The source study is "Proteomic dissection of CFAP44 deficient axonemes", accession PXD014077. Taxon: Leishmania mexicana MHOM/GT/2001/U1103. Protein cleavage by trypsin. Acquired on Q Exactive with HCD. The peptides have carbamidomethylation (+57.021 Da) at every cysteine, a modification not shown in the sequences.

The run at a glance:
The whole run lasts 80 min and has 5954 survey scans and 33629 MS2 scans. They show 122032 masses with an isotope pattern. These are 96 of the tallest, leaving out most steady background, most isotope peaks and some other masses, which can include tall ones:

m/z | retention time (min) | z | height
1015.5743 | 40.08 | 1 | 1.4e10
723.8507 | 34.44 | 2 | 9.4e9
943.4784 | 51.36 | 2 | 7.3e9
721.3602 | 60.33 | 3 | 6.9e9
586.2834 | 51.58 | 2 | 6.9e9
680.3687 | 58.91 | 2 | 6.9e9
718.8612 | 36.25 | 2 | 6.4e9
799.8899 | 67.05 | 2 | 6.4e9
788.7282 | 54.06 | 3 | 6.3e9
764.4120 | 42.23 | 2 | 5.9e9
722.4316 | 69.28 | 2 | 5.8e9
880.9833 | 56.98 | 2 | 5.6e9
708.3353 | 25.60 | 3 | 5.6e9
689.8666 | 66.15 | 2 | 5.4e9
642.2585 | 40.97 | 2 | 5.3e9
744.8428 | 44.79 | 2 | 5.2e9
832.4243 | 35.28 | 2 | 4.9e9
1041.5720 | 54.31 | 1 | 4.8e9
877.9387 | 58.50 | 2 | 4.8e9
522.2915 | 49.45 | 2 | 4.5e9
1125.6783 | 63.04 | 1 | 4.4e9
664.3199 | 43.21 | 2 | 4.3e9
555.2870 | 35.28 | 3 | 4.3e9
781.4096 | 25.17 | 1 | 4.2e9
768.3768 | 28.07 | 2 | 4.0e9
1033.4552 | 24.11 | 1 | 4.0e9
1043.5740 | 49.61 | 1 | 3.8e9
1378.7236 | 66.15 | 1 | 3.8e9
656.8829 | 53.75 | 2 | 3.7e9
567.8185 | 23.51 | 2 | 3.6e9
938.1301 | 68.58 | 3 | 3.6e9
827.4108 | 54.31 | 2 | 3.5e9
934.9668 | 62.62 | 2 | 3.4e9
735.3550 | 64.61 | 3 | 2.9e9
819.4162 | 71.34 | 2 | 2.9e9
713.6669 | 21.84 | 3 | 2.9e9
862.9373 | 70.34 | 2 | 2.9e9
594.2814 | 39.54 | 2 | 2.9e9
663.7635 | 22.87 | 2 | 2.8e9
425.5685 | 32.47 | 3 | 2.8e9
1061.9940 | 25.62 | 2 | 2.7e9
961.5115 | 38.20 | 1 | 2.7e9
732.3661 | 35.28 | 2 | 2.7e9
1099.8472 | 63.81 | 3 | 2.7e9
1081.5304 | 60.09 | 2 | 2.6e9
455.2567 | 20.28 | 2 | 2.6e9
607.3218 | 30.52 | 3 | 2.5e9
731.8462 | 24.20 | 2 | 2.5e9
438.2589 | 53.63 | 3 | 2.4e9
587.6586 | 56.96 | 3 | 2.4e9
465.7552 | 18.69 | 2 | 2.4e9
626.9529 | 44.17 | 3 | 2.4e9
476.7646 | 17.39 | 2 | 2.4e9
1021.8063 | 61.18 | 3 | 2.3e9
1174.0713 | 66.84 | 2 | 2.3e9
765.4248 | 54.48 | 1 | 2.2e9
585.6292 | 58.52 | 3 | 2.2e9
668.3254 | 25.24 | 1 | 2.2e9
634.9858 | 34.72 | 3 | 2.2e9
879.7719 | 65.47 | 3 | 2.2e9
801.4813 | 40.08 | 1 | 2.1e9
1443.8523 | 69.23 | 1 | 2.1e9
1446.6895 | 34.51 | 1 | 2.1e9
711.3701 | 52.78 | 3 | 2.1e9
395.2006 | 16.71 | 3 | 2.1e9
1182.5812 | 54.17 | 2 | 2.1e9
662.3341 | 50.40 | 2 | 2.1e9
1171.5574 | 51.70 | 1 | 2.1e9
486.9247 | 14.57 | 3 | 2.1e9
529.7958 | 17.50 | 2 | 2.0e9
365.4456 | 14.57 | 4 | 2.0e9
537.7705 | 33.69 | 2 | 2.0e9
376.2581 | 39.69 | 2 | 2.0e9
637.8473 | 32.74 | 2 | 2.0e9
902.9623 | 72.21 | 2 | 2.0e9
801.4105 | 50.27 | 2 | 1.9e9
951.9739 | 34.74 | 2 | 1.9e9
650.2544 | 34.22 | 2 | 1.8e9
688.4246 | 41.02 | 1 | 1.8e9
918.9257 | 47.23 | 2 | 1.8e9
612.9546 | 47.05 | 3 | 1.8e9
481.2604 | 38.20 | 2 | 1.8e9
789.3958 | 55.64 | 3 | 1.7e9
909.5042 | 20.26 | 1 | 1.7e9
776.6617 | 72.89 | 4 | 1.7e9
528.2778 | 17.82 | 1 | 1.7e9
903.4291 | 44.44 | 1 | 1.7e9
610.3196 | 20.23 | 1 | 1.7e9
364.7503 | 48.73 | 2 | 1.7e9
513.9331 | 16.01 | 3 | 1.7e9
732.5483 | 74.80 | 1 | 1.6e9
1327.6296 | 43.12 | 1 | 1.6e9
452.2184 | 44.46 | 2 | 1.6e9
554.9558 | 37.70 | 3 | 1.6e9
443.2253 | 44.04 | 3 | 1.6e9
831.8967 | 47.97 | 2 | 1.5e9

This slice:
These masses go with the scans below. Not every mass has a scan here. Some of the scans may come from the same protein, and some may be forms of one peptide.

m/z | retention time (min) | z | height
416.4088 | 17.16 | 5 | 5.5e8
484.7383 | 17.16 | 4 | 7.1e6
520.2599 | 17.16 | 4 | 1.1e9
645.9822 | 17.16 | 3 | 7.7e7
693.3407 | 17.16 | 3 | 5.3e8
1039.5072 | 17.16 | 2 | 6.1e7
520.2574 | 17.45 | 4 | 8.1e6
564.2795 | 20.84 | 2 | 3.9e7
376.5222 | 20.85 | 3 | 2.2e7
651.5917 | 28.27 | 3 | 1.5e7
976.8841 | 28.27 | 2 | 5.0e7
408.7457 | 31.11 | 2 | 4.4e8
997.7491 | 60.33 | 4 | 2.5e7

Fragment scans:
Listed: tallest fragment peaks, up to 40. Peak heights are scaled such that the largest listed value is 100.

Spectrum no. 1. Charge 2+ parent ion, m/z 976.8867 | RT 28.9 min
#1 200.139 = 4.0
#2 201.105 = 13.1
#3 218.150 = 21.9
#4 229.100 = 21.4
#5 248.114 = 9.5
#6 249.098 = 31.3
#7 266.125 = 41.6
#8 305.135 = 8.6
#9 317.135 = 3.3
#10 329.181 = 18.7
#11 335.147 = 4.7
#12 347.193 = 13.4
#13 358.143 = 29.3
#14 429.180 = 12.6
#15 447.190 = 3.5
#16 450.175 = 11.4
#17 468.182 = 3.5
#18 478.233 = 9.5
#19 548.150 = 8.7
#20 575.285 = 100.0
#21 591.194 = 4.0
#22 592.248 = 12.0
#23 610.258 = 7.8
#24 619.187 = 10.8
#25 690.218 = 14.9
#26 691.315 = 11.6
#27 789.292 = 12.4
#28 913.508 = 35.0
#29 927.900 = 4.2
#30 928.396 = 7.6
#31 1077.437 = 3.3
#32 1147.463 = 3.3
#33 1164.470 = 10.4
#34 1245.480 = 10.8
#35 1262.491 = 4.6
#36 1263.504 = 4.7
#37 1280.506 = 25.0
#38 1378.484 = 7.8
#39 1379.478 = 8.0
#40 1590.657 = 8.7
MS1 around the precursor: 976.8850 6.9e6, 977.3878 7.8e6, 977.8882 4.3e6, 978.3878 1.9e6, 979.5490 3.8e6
Annotated peaks: 200.14 (y(2)-H2O), 201.11 (int. PM-CO), 218.15 (y(2)), 229.10 (int. PM), 248.11 (b(2)-H2O), 249.10 (b(2)-NH3), 266.13 (b(2)), 329.18 (y(3)-H2O), 335.15 (b(3)-H3PO4), 347.19 (y(3)), 358.14 (int. PME), 429.18 (int. PMEA), 450.18 (b(4)-H3PO4), 478.23 (y(4)), 548.15 (b(4)), 575.29 (y(5)), 591.19 (a(5)), 592.25 (b(6)-H3PO4), 619.19 (b(5)), 690.22 (b(6)), 691.32 (b(7)-H3PO4), 789.29 (b(7)), 927.90 (p-H3PO4^2), 928.40 (p-H3PO4^2 iso1), 1077.44 (y(9)), 1164.47 (y(10)), 1280.51 (b(12)-H3PO4), 1378.48 (b(12)), 1379.48 (b(12) iso1)
Candidates, best first:
1) HQS[Phospho]DAAVSEEEDPMEAK - confident, 98%

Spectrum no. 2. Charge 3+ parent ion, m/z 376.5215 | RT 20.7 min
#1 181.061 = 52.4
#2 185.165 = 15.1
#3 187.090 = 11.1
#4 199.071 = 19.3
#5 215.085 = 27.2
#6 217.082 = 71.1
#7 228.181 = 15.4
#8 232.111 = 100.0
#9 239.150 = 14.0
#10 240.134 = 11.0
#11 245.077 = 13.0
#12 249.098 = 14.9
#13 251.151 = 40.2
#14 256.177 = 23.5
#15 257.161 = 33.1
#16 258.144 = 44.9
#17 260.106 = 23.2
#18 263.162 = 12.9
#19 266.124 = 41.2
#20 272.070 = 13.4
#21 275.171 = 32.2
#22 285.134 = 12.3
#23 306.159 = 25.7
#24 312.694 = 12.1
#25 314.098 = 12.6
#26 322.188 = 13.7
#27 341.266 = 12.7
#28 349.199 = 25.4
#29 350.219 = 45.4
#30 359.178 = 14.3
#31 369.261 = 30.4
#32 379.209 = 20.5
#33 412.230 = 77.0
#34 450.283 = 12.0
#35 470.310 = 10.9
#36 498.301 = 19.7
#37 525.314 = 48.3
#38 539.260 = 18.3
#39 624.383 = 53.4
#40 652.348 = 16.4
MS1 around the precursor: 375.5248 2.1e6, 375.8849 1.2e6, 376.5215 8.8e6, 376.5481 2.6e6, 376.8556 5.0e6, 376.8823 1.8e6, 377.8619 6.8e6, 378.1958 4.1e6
Annotated peaks: 217.08 (a(2)), 245.08 (b(2)), 257.16 (y(2)-H2O), 258.14 (y(2)-NH3), 263.16 (y(4)^2), 275.17 (y(2)), 312.69 (y(5)^2), 350.22 (int. VLH), 379.21 (int. LHQ), 412.23 (y(3)), 525.31 (y(4)), 624.38 (y(5))
Candidates, best first:
1) DECVVLHQK - confident, 99%

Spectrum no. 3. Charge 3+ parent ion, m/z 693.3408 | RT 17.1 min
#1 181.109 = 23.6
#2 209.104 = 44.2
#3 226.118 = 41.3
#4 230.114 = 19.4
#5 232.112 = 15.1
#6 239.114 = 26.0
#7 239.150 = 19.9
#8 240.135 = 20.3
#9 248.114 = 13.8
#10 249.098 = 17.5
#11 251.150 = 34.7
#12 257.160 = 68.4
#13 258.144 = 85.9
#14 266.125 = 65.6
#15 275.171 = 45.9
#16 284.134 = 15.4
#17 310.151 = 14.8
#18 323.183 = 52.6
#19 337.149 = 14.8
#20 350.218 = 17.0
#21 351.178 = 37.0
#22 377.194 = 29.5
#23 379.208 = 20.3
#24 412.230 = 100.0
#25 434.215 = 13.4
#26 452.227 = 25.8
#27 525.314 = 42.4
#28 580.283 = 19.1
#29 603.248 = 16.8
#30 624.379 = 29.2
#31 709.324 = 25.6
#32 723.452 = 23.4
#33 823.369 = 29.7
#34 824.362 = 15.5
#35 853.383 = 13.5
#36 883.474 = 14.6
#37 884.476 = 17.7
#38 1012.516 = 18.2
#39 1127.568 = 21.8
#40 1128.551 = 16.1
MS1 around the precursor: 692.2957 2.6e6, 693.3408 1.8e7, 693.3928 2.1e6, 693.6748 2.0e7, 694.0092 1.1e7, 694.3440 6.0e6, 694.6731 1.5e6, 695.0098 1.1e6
Relative to scan 2, this peptide measures about 950.46 Da heavier. The peaks in common include that scan's y(2), y(3), y(4) and y(5).
Annotated peaks: 181.11 (int. AH-CO), 209.10 (int. AH), 230.11 (int. TQ), 239.11 (int. HT), 251.15 (int. LH), 257.16 (y(2)-H2O), 258.14 (y(2)-NH3), 266.13 (int. HQ), 275.17 (y(2)), 310.15 (int. AHT), 323.18 (a(4)), 350.22 (int. VLH), 351.18 (b(4)), 379.21 (int. LHQ), 412.23 (y(3)), 434.22 (b(5)-H2O), 452.23 (b(5)), 525.31 (y(4)), 580.28 (b(6)), 624.38 (y(5)), 709.32 (b(7)), 723.45 (y(6)), 823.37 (b(8)), 883.47 (y(7)), 1012.52 (y(8))
Candidates, best first:
1) AAAHTQENKDECVVLHQK - confident, 99%

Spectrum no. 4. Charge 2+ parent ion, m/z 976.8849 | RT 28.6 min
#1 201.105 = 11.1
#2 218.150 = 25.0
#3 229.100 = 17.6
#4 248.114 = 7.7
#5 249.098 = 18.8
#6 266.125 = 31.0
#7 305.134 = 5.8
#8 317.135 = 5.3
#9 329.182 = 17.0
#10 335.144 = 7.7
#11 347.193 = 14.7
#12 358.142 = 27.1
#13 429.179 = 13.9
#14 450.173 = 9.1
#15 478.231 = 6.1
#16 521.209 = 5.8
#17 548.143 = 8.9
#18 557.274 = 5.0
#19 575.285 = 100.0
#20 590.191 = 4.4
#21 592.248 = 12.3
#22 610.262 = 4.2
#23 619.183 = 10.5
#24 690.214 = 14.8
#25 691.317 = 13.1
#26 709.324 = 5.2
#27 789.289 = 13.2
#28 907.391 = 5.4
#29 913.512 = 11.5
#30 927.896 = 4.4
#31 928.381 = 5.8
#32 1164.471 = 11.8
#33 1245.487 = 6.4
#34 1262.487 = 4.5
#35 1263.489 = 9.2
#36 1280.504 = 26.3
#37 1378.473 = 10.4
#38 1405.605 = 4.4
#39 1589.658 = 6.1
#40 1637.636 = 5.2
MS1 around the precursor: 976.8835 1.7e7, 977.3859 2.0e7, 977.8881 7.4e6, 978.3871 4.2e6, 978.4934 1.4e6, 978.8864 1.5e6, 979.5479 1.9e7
The same precursor as scan 1 and at about the same time. The peaks in common include that scan's b(6), b(7), b(12), y(2), y(3), y(4), y(5) and y(10).
Annotated peaks: 201.11 (int. PM-CO), 218.15 (y(2)), 229.10 (int. PM), 248.11 (b(2)-H2O), 249.10 (b(2)-NH3), 266.13 (b(2)), 329.18 (y(3)-H2O), 335.14 (b(3)-H3PO4), 347.19 (y(3)), 358.14 (int. PME), 429.18 (int. PMEA), 450.17 (b(4)-H3PO4), 478.23 (y(4)), 521.21 (b(5)-H3PO4), 548.14 (b(4)), 557.27 (y(5)-H2O), 575.29 (y(5)), 592.25 (b(6)-H3PO4), 619.18 (b(5)), 690.21 (b(6)), 691.32 (b(7)-H3PO4), 789.29 (b(7)), 907.39 (b(9)-H3PO4), 927.90 (p-H3PO4^2), 1164.47 (y(10)), 1280.50 (b(12)-H3PO4), 1378.47 (b(12)), 1405.61 (y(13)), 1589.66 (y(15)-H3PO4), 1637.64 (b(15)-H3PO4)
Candidates, best first:
1) HQS[Phospho]DAAVSEEEDPMEAK - confident, 99%

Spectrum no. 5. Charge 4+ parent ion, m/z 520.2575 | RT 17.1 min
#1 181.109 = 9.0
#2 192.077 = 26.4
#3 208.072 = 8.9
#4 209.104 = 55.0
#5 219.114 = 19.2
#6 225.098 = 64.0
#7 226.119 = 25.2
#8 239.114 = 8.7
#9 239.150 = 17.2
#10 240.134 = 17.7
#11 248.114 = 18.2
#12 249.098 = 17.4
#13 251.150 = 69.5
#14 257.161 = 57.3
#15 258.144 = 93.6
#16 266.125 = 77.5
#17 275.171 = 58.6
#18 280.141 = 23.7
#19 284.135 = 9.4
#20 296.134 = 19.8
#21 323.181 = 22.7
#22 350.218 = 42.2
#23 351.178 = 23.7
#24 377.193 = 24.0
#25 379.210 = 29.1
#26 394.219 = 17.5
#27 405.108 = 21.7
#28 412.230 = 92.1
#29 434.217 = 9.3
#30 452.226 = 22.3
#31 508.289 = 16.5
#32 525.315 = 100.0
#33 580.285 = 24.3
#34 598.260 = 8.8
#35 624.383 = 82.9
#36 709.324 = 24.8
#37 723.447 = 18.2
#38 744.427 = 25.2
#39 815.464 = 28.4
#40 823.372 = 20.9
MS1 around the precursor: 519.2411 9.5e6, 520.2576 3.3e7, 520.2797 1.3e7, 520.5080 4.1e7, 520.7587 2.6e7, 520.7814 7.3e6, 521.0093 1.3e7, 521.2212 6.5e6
The same neutral mass as scan 3, in a different charge state and at about the same time. Recurring here: that scan's b(6), b(7), b(8), y(2), y(3), y(4), y(5) and y(6).
Annotated peaks: 181.11 (int. AH-CO), 209.10 (int. AH), 239.11 (int. HT), 251.15 (int. LH), 257.16 (y(2)-H2O), 258.14 (y(2)-NH3), 266.13 (int. HQ), 275.17 (y(2)), 280.14 (int. AAH), 323.18 (a(4)), 350.22 (int. VLH), 351.18 (b(4)), 379.21 (int. LHQ), 394.22 (y(3)-H2O), 405.11 (int. DEC), 412.23 (y(3)), 434.22 (b(5)-H2O), 452.23 (b(5)), 508.29 (y(4)-NH3), 525.32 (y(4)), 580.29 (b(6)), 624.38 (y(5)), 709.32 (b(7)), 723.45 (y(6)), 823.37 (b(8))
Candidates, best first:
1) AAAHTQENKDECVVLHQK - confident, 99%

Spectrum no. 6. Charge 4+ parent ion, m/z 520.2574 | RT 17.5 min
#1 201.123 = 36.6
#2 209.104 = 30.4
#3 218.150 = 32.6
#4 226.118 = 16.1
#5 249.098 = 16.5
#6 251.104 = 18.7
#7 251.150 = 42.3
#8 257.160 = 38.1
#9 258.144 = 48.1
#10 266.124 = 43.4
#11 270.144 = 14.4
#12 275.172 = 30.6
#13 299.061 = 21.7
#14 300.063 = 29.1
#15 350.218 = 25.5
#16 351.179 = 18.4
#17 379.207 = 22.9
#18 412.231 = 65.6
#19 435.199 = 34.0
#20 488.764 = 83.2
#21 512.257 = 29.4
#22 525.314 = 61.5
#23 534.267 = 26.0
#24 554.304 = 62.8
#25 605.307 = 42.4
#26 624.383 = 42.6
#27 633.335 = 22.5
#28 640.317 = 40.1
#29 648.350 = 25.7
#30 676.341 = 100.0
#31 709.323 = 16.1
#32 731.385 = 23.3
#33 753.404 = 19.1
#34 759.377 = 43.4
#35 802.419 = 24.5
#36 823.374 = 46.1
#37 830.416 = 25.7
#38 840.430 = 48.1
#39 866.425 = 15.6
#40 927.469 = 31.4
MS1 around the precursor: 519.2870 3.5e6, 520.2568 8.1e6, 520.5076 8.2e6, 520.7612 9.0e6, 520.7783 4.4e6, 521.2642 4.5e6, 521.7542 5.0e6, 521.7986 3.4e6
The same neutral mass as scan 3, at another charge and at about the same time. Recurring here: that scan's b(4), b(7), b(8), y(2), y(3), y(4) and y(5).
Annotated peaks: 257.16 (y(2)-H2O), 258.14 (y(2)-NH3), 275.17 (y(2)), 350.22 (int. VLH), 351.18 (b(4)), 379.21 (int. LHQ), 412.23 (y(3)), 525.31 (y(4)), 624.38 (y(5)), 676.34 (y(11)-H2O^2), 709.32 (b(7)), 823.37 (b(8))
Candidates, best first:
1) AAAHTQENKDECVVLHQK - probable, 90%

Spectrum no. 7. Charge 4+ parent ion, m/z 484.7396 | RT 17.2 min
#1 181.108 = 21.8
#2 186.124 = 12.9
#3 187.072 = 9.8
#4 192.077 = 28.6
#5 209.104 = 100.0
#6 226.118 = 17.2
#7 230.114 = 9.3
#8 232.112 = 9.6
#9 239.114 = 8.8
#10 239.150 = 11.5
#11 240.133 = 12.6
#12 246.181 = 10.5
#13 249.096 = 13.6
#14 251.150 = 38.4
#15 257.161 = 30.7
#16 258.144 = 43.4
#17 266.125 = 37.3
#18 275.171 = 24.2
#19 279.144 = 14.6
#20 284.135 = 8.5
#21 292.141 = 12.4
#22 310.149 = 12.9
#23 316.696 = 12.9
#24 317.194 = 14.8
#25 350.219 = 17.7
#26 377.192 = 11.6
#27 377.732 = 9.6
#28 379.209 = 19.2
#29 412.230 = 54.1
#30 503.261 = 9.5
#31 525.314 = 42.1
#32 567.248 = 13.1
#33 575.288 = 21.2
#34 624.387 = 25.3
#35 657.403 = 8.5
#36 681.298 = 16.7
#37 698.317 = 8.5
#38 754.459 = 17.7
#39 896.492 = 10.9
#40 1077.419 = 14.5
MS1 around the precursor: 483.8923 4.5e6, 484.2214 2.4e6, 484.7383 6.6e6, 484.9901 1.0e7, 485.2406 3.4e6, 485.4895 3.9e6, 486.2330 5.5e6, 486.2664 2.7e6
Against scan 6, this peptide measures about 142.07 Da lighter. Recurring here: that scan's y(2), y(3), y(4) and y(5). Moved by the same mass: scan 6's b(4) to 209.10 (b(2) here), b(7) to 567.25 (b(5) here), b(8) to 681.30 (b(6) here).
Annotated peaks: 181.11 (a(2)), 209.10 (b(2)), 230.11 (int. TQ), 239.11 (int. HT), 251.15 (int. LH), 257.16 (y(2)-H2O), 258.14 (y(2)-NH3), 266.13 (int. HQ), 275.17 (y(2)), 292.14 (b(3)-H2O), 310.15 (b(3)), 350.22 (int. VLH), 379.21 (int. LHQ), 412.23 (y(3)), 525.31 (y(4)), 567.25 (b(5)), 624.39 (y(5)), 681.30 (b(6))
Candidates, best first:
1) AHTQENKDECVVLHQK - confident, 99%

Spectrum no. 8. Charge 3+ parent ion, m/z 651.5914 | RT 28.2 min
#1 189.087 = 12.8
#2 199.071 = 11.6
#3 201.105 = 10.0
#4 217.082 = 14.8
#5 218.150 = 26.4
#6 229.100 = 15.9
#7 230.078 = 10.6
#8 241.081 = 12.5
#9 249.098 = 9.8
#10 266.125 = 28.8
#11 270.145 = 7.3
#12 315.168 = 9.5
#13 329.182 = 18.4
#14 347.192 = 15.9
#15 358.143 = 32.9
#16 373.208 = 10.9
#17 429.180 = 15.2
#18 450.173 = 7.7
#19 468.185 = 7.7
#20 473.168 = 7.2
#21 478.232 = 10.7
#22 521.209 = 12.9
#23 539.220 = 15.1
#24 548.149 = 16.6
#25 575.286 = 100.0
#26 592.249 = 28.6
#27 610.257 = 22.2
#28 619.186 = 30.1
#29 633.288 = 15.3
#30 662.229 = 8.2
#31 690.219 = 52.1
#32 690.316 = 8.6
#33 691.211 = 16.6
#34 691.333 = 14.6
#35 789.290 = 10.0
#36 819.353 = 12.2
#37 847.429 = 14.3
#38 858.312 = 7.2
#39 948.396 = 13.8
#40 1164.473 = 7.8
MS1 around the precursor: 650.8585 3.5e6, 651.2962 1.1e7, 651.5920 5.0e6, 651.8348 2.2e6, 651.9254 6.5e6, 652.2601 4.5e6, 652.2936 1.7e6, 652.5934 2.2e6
Same neutral mass as scan 4, at another charge and at about the same time. The peaks in common include that scan's b(5), b(6), b(7), y(2), y(3), y(4), y(5) and y(10).
Annotated peaks: 189.09 (int. SE-CO), 199.07 (int. SE-H2O), 201.11 (int. PM-CO), 217.08 (int. SE), 218.15 (y(2)), 229.10 (int. PM), 249.10 (b(2)-NH3), 266.13 (b(2)), 329.18 (y(3)-H2O), 347.19 (y(3)), 358.14 (int. PME), 429.18 (int. PMEA), 450.17 (b(4)-H3PO4), 473.17 (int. EDPM), 478.23 (y(4)), 521.21 (b(5)-H3PO4), 539.22 (y(9)^2), 548.15 (b(4)), 575.29 (y(5)), 592.25 (b(6)-H3PO4), 619.19 (b(5)), 662.23 (a(6)), 690.22 (b(6)), 690.32 (y(6)), 789.29 (b(7)), 819.35 (y(7)), 858.31 (b(8)-H2O), 948.40 (y(8)), 1164.47 (y(10))
Candidates, best first:
1) HQS[Phospho]DAAVSEEEDPMEAK - probable, 95%

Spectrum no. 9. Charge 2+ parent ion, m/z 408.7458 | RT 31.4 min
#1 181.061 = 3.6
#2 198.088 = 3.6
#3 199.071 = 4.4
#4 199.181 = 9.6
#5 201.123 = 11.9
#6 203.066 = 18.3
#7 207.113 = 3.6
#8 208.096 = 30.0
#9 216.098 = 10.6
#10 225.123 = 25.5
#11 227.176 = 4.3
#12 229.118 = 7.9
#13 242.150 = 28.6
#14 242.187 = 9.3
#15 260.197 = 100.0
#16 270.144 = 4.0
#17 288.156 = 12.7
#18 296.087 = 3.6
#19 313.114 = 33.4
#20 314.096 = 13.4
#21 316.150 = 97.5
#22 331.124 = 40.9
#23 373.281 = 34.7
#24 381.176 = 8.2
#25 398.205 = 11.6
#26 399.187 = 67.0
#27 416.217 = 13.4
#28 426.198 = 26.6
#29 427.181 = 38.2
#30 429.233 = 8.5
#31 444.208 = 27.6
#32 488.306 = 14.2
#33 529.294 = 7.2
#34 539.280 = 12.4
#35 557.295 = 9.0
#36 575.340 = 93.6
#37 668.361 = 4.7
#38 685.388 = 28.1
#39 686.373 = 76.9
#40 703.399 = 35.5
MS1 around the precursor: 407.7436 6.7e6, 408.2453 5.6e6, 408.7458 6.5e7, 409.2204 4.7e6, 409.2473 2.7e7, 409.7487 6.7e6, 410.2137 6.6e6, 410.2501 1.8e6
Annotated peaks: 198.09 (int. QS-H2O), 199.18 (int. IL-CO), 201.12 (int. DI-CO), 203.07 (int. SD), 216.10 (int. QS), 225.12 (b(2)-NH3), 227.18 (int. IL), 229.12 (int. DI), 242.15 (b(2)), 242.19 (y(2)-H2O), 260.20 (y(2)), 313.11 (int. QSD-H2O), 316.15 (int. SDI), 331.12 (int. QSD), 373.28 (y(3)), 416.22 (a(4)), 426.20 (b(4)-H2O), 427.18 (b(4)-NH3), 429.23 (int. SDIL), 444.21 (b(4)), 488.31 (y(4)), 529.29 (a(5)), 539.28 (b(5)-H2O), 557.30 (b(5)), 575.34 (y(5)), 685.39 (y(6)-H2O), 686.37 (y(6)-NH3), 703.40 (y(6))
Candidates, best first:
1) LQSDILK - confident, 99%

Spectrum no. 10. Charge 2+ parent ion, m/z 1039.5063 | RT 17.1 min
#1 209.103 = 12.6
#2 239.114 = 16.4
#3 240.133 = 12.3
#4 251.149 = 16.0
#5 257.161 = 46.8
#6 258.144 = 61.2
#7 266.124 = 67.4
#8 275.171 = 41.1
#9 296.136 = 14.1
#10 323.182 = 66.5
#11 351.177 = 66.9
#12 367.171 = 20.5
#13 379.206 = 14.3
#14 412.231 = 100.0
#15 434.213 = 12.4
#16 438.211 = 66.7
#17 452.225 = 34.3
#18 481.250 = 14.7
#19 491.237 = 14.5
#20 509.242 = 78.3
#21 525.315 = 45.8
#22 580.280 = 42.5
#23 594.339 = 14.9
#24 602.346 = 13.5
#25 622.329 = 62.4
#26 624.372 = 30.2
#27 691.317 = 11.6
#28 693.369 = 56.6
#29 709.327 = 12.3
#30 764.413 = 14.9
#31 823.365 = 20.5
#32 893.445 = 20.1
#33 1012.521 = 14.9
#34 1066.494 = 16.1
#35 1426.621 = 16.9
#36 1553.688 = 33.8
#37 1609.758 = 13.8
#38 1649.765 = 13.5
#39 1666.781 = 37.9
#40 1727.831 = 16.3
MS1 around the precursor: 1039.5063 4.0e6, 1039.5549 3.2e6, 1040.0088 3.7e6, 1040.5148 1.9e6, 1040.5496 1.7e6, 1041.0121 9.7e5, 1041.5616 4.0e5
Same neutral mass as scan 6, at another charge and at about the same time. Recurring here: scan 6's b(4), b(7), b(8), y(2), y(3), y(4) and y(5).
Annotated peaks: 209.10 (int. AH), 239.11 (int. HT), 251.15 (int. LH), 257.16 (y(2)-H2O), 258.14 (y(2)-NH3), 266.12 (int. HQ), 275.17 (y(2)), 323.18 (a(4)), 351.18 (b(4)), 367.17 (int. HTQ), 379.21 (int. LHQ), 412.23 (y(3)), 434.21 (b(5)-H2O), 438.21 (int. AHTQ), 452.23 (b(5)), 525.32 (y(4)), 580.28 (b(6)), 624.37 (y(5)), 691.32 (b(7)-H2O), 709.33 (b(7)), 823.37 (b(8)), 1012.52 (y(8)), 1066.49 (b(10)), 1553.69 (b(14)), 1609.76 (y(13)-NH3), 1649.77 (b(15)-NH3), 1666.78 (b(15)), 1727.83 (y(14))
Candidates, best first:
1) AAAHTQENKDECVVLHQK - confident, 99%

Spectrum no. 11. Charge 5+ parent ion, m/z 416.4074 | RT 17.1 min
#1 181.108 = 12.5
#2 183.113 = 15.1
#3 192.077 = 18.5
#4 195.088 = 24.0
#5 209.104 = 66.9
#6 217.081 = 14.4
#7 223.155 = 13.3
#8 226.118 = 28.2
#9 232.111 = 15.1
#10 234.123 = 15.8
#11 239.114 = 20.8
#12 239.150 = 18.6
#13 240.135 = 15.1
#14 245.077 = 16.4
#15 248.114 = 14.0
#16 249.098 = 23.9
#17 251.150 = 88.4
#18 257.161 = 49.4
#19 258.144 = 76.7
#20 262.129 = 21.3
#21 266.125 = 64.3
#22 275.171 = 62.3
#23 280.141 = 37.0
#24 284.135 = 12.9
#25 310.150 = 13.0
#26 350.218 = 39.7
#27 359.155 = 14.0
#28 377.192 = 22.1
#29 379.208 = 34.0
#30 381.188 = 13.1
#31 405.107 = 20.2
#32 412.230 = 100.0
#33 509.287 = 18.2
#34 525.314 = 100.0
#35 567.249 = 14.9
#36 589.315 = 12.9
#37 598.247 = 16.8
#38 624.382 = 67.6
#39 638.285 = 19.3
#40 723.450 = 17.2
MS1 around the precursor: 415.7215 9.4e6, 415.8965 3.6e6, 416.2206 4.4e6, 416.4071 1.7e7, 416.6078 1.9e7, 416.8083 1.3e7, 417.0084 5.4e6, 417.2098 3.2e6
The same neutral mass as scan 3, at another charge and at about the same time. Shared peaks include that scan's y(2), y(3), y(4), y(5) and y(6).
Annotated peaks: 257.16 (y(2)-H2O), 258.14 (y(2)-NH3), 275.17 (y(2)), 280.14 (int. AAH), 310.15 (int. AHT), 350.22 (int. VLH), 359.16 (int. TQE), 379.21 (int. LHQ), 381.19 (int. AAHT), 405.11 (int. DEC), 412.23 (y(3)), 525.31 (y(4)), 624.38 (y(5)), 723.45 (y(6))
Candidates, best first:
1) AAAHTQENKDECVVLHQK - probable, 90%

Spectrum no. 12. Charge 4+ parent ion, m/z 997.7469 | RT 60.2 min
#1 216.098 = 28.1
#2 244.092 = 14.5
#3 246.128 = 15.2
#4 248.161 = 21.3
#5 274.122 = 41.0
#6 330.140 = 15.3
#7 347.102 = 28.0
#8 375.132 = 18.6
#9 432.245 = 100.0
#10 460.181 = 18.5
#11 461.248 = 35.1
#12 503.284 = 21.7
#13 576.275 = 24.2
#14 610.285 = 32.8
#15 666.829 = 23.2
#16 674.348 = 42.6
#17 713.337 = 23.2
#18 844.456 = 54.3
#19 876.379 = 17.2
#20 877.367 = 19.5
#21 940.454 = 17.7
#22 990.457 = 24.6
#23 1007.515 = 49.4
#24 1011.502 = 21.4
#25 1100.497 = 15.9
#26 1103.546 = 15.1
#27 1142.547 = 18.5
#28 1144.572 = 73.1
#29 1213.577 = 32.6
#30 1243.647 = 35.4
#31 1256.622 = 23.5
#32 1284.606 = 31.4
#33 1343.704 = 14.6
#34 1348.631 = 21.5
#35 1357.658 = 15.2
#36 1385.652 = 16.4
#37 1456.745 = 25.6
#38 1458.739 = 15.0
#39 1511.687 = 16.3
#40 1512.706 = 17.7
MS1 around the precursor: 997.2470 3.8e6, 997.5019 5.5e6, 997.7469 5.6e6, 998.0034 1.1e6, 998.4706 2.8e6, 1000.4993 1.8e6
Annotated peaks: 216.10 (int. TN), 244.09 (int. DQ), 246.13 (a(2)), 248.16 (y(2)), 274.12 (b(2)), 330.14 (int. NSQ), 347.10 (int. CGE), 375.13 (int. MDQ), 432.25 (y(4)), 460.18 (b(4)), 503.28 (y(5)), 674.35 (y(7)), 844.46 (y(9)), 1007.52 (y(10)), 1142.55 (b(10)), 1144.57 (y(11)), 1213.58 (b(11)), 1243.65 (y(12)), 1256.62 (b(23)-NH3^2), 1284.61 (b(12)), 1357.66 (a(13)), 1385.65 (b(13)), 1456.75 (y(14))
Candidates, best first:
1) ICGELNNRNAAATTNSQLLMDQLNVVHYGIGNAPSTK isolated at M+3 - possible, 40%
2) ICGELNNRNAAATTN[Deamidated]SQLLMDQLNVVHYGIGNAPSTK isolated at M+2 - unlikely, 30%
3) ICGELNNRNAAATTNSQ[Deamidated]LLMDQLNVVHYGIGNAPSTK isolated at M+2 - unlikely, 10%
4) ICGELNNRNAAATTNSQLLMDQ[Deamidated]LNVVHYGIGNAPSTK isolated at M+2 - unlikely, 5%
5) none of these - unlikely, 15%
The 1 Da shift has two readings: isotope or deamidation.

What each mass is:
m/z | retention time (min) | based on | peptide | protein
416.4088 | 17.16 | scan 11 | AAAHTQENKDECVVLHQK | Uncharacterized protein (E9B483)
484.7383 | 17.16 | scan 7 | AHTQENKDECVVLHQK | Uncharacterized protein (E9B483)
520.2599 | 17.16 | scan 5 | AAAHTQENKDECVVLHQK | Uncharacterized protein (E9B483)
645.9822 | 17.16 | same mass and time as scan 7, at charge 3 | AHTQENKDECVVLHQK | Uncharacterized protein (E9B483)
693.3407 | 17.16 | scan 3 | AAAHTQENKDECVVLHQK | Uncharacterized protein (E9B483)
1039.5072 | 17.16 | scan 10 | AAAHTQENKDECVVLHQK | Uncharacterized protein (E9B483)
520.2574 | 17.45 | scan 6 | AAAHTQENKDECVVLHQK | Uncharacterized protein (E9B483)
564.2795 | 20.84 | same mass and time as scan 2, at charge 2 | DECVVLHQK | Uncharacterized protein (E9B483)
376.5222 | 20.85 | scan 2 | DECVVLHQK | Uncharacterized protein (E9B483)
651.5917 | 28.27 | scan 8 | HQS[Phospho]DAAVSEEEDPMEAK | Uncharacterized protein (E9B483)
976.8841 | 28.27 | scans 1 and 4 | HQS[Phospho]DAAVSEEEDPMEAK | Uncharacterized protein (E9B483)
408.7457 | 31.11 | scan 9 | LQSDILK | Uncharacterized protein (E9B483)
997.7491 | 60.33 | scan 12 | ICGELNNRNAAATTNSQLLMDQLNVVHYGIGNAPSTK isolated at M+3 (uncertain) | Uncharacterized protein (E9B483)

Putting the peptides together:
- Scans 1, 2, 3, 4, 5, 6, 7, 8, 9, 10, 11 and 12: 6 peptides of Uncharacterized protein (LMXM_32_2440, E9B483). These scans cover residues 226-260, 271-277 and 306-342 of its 502 residues.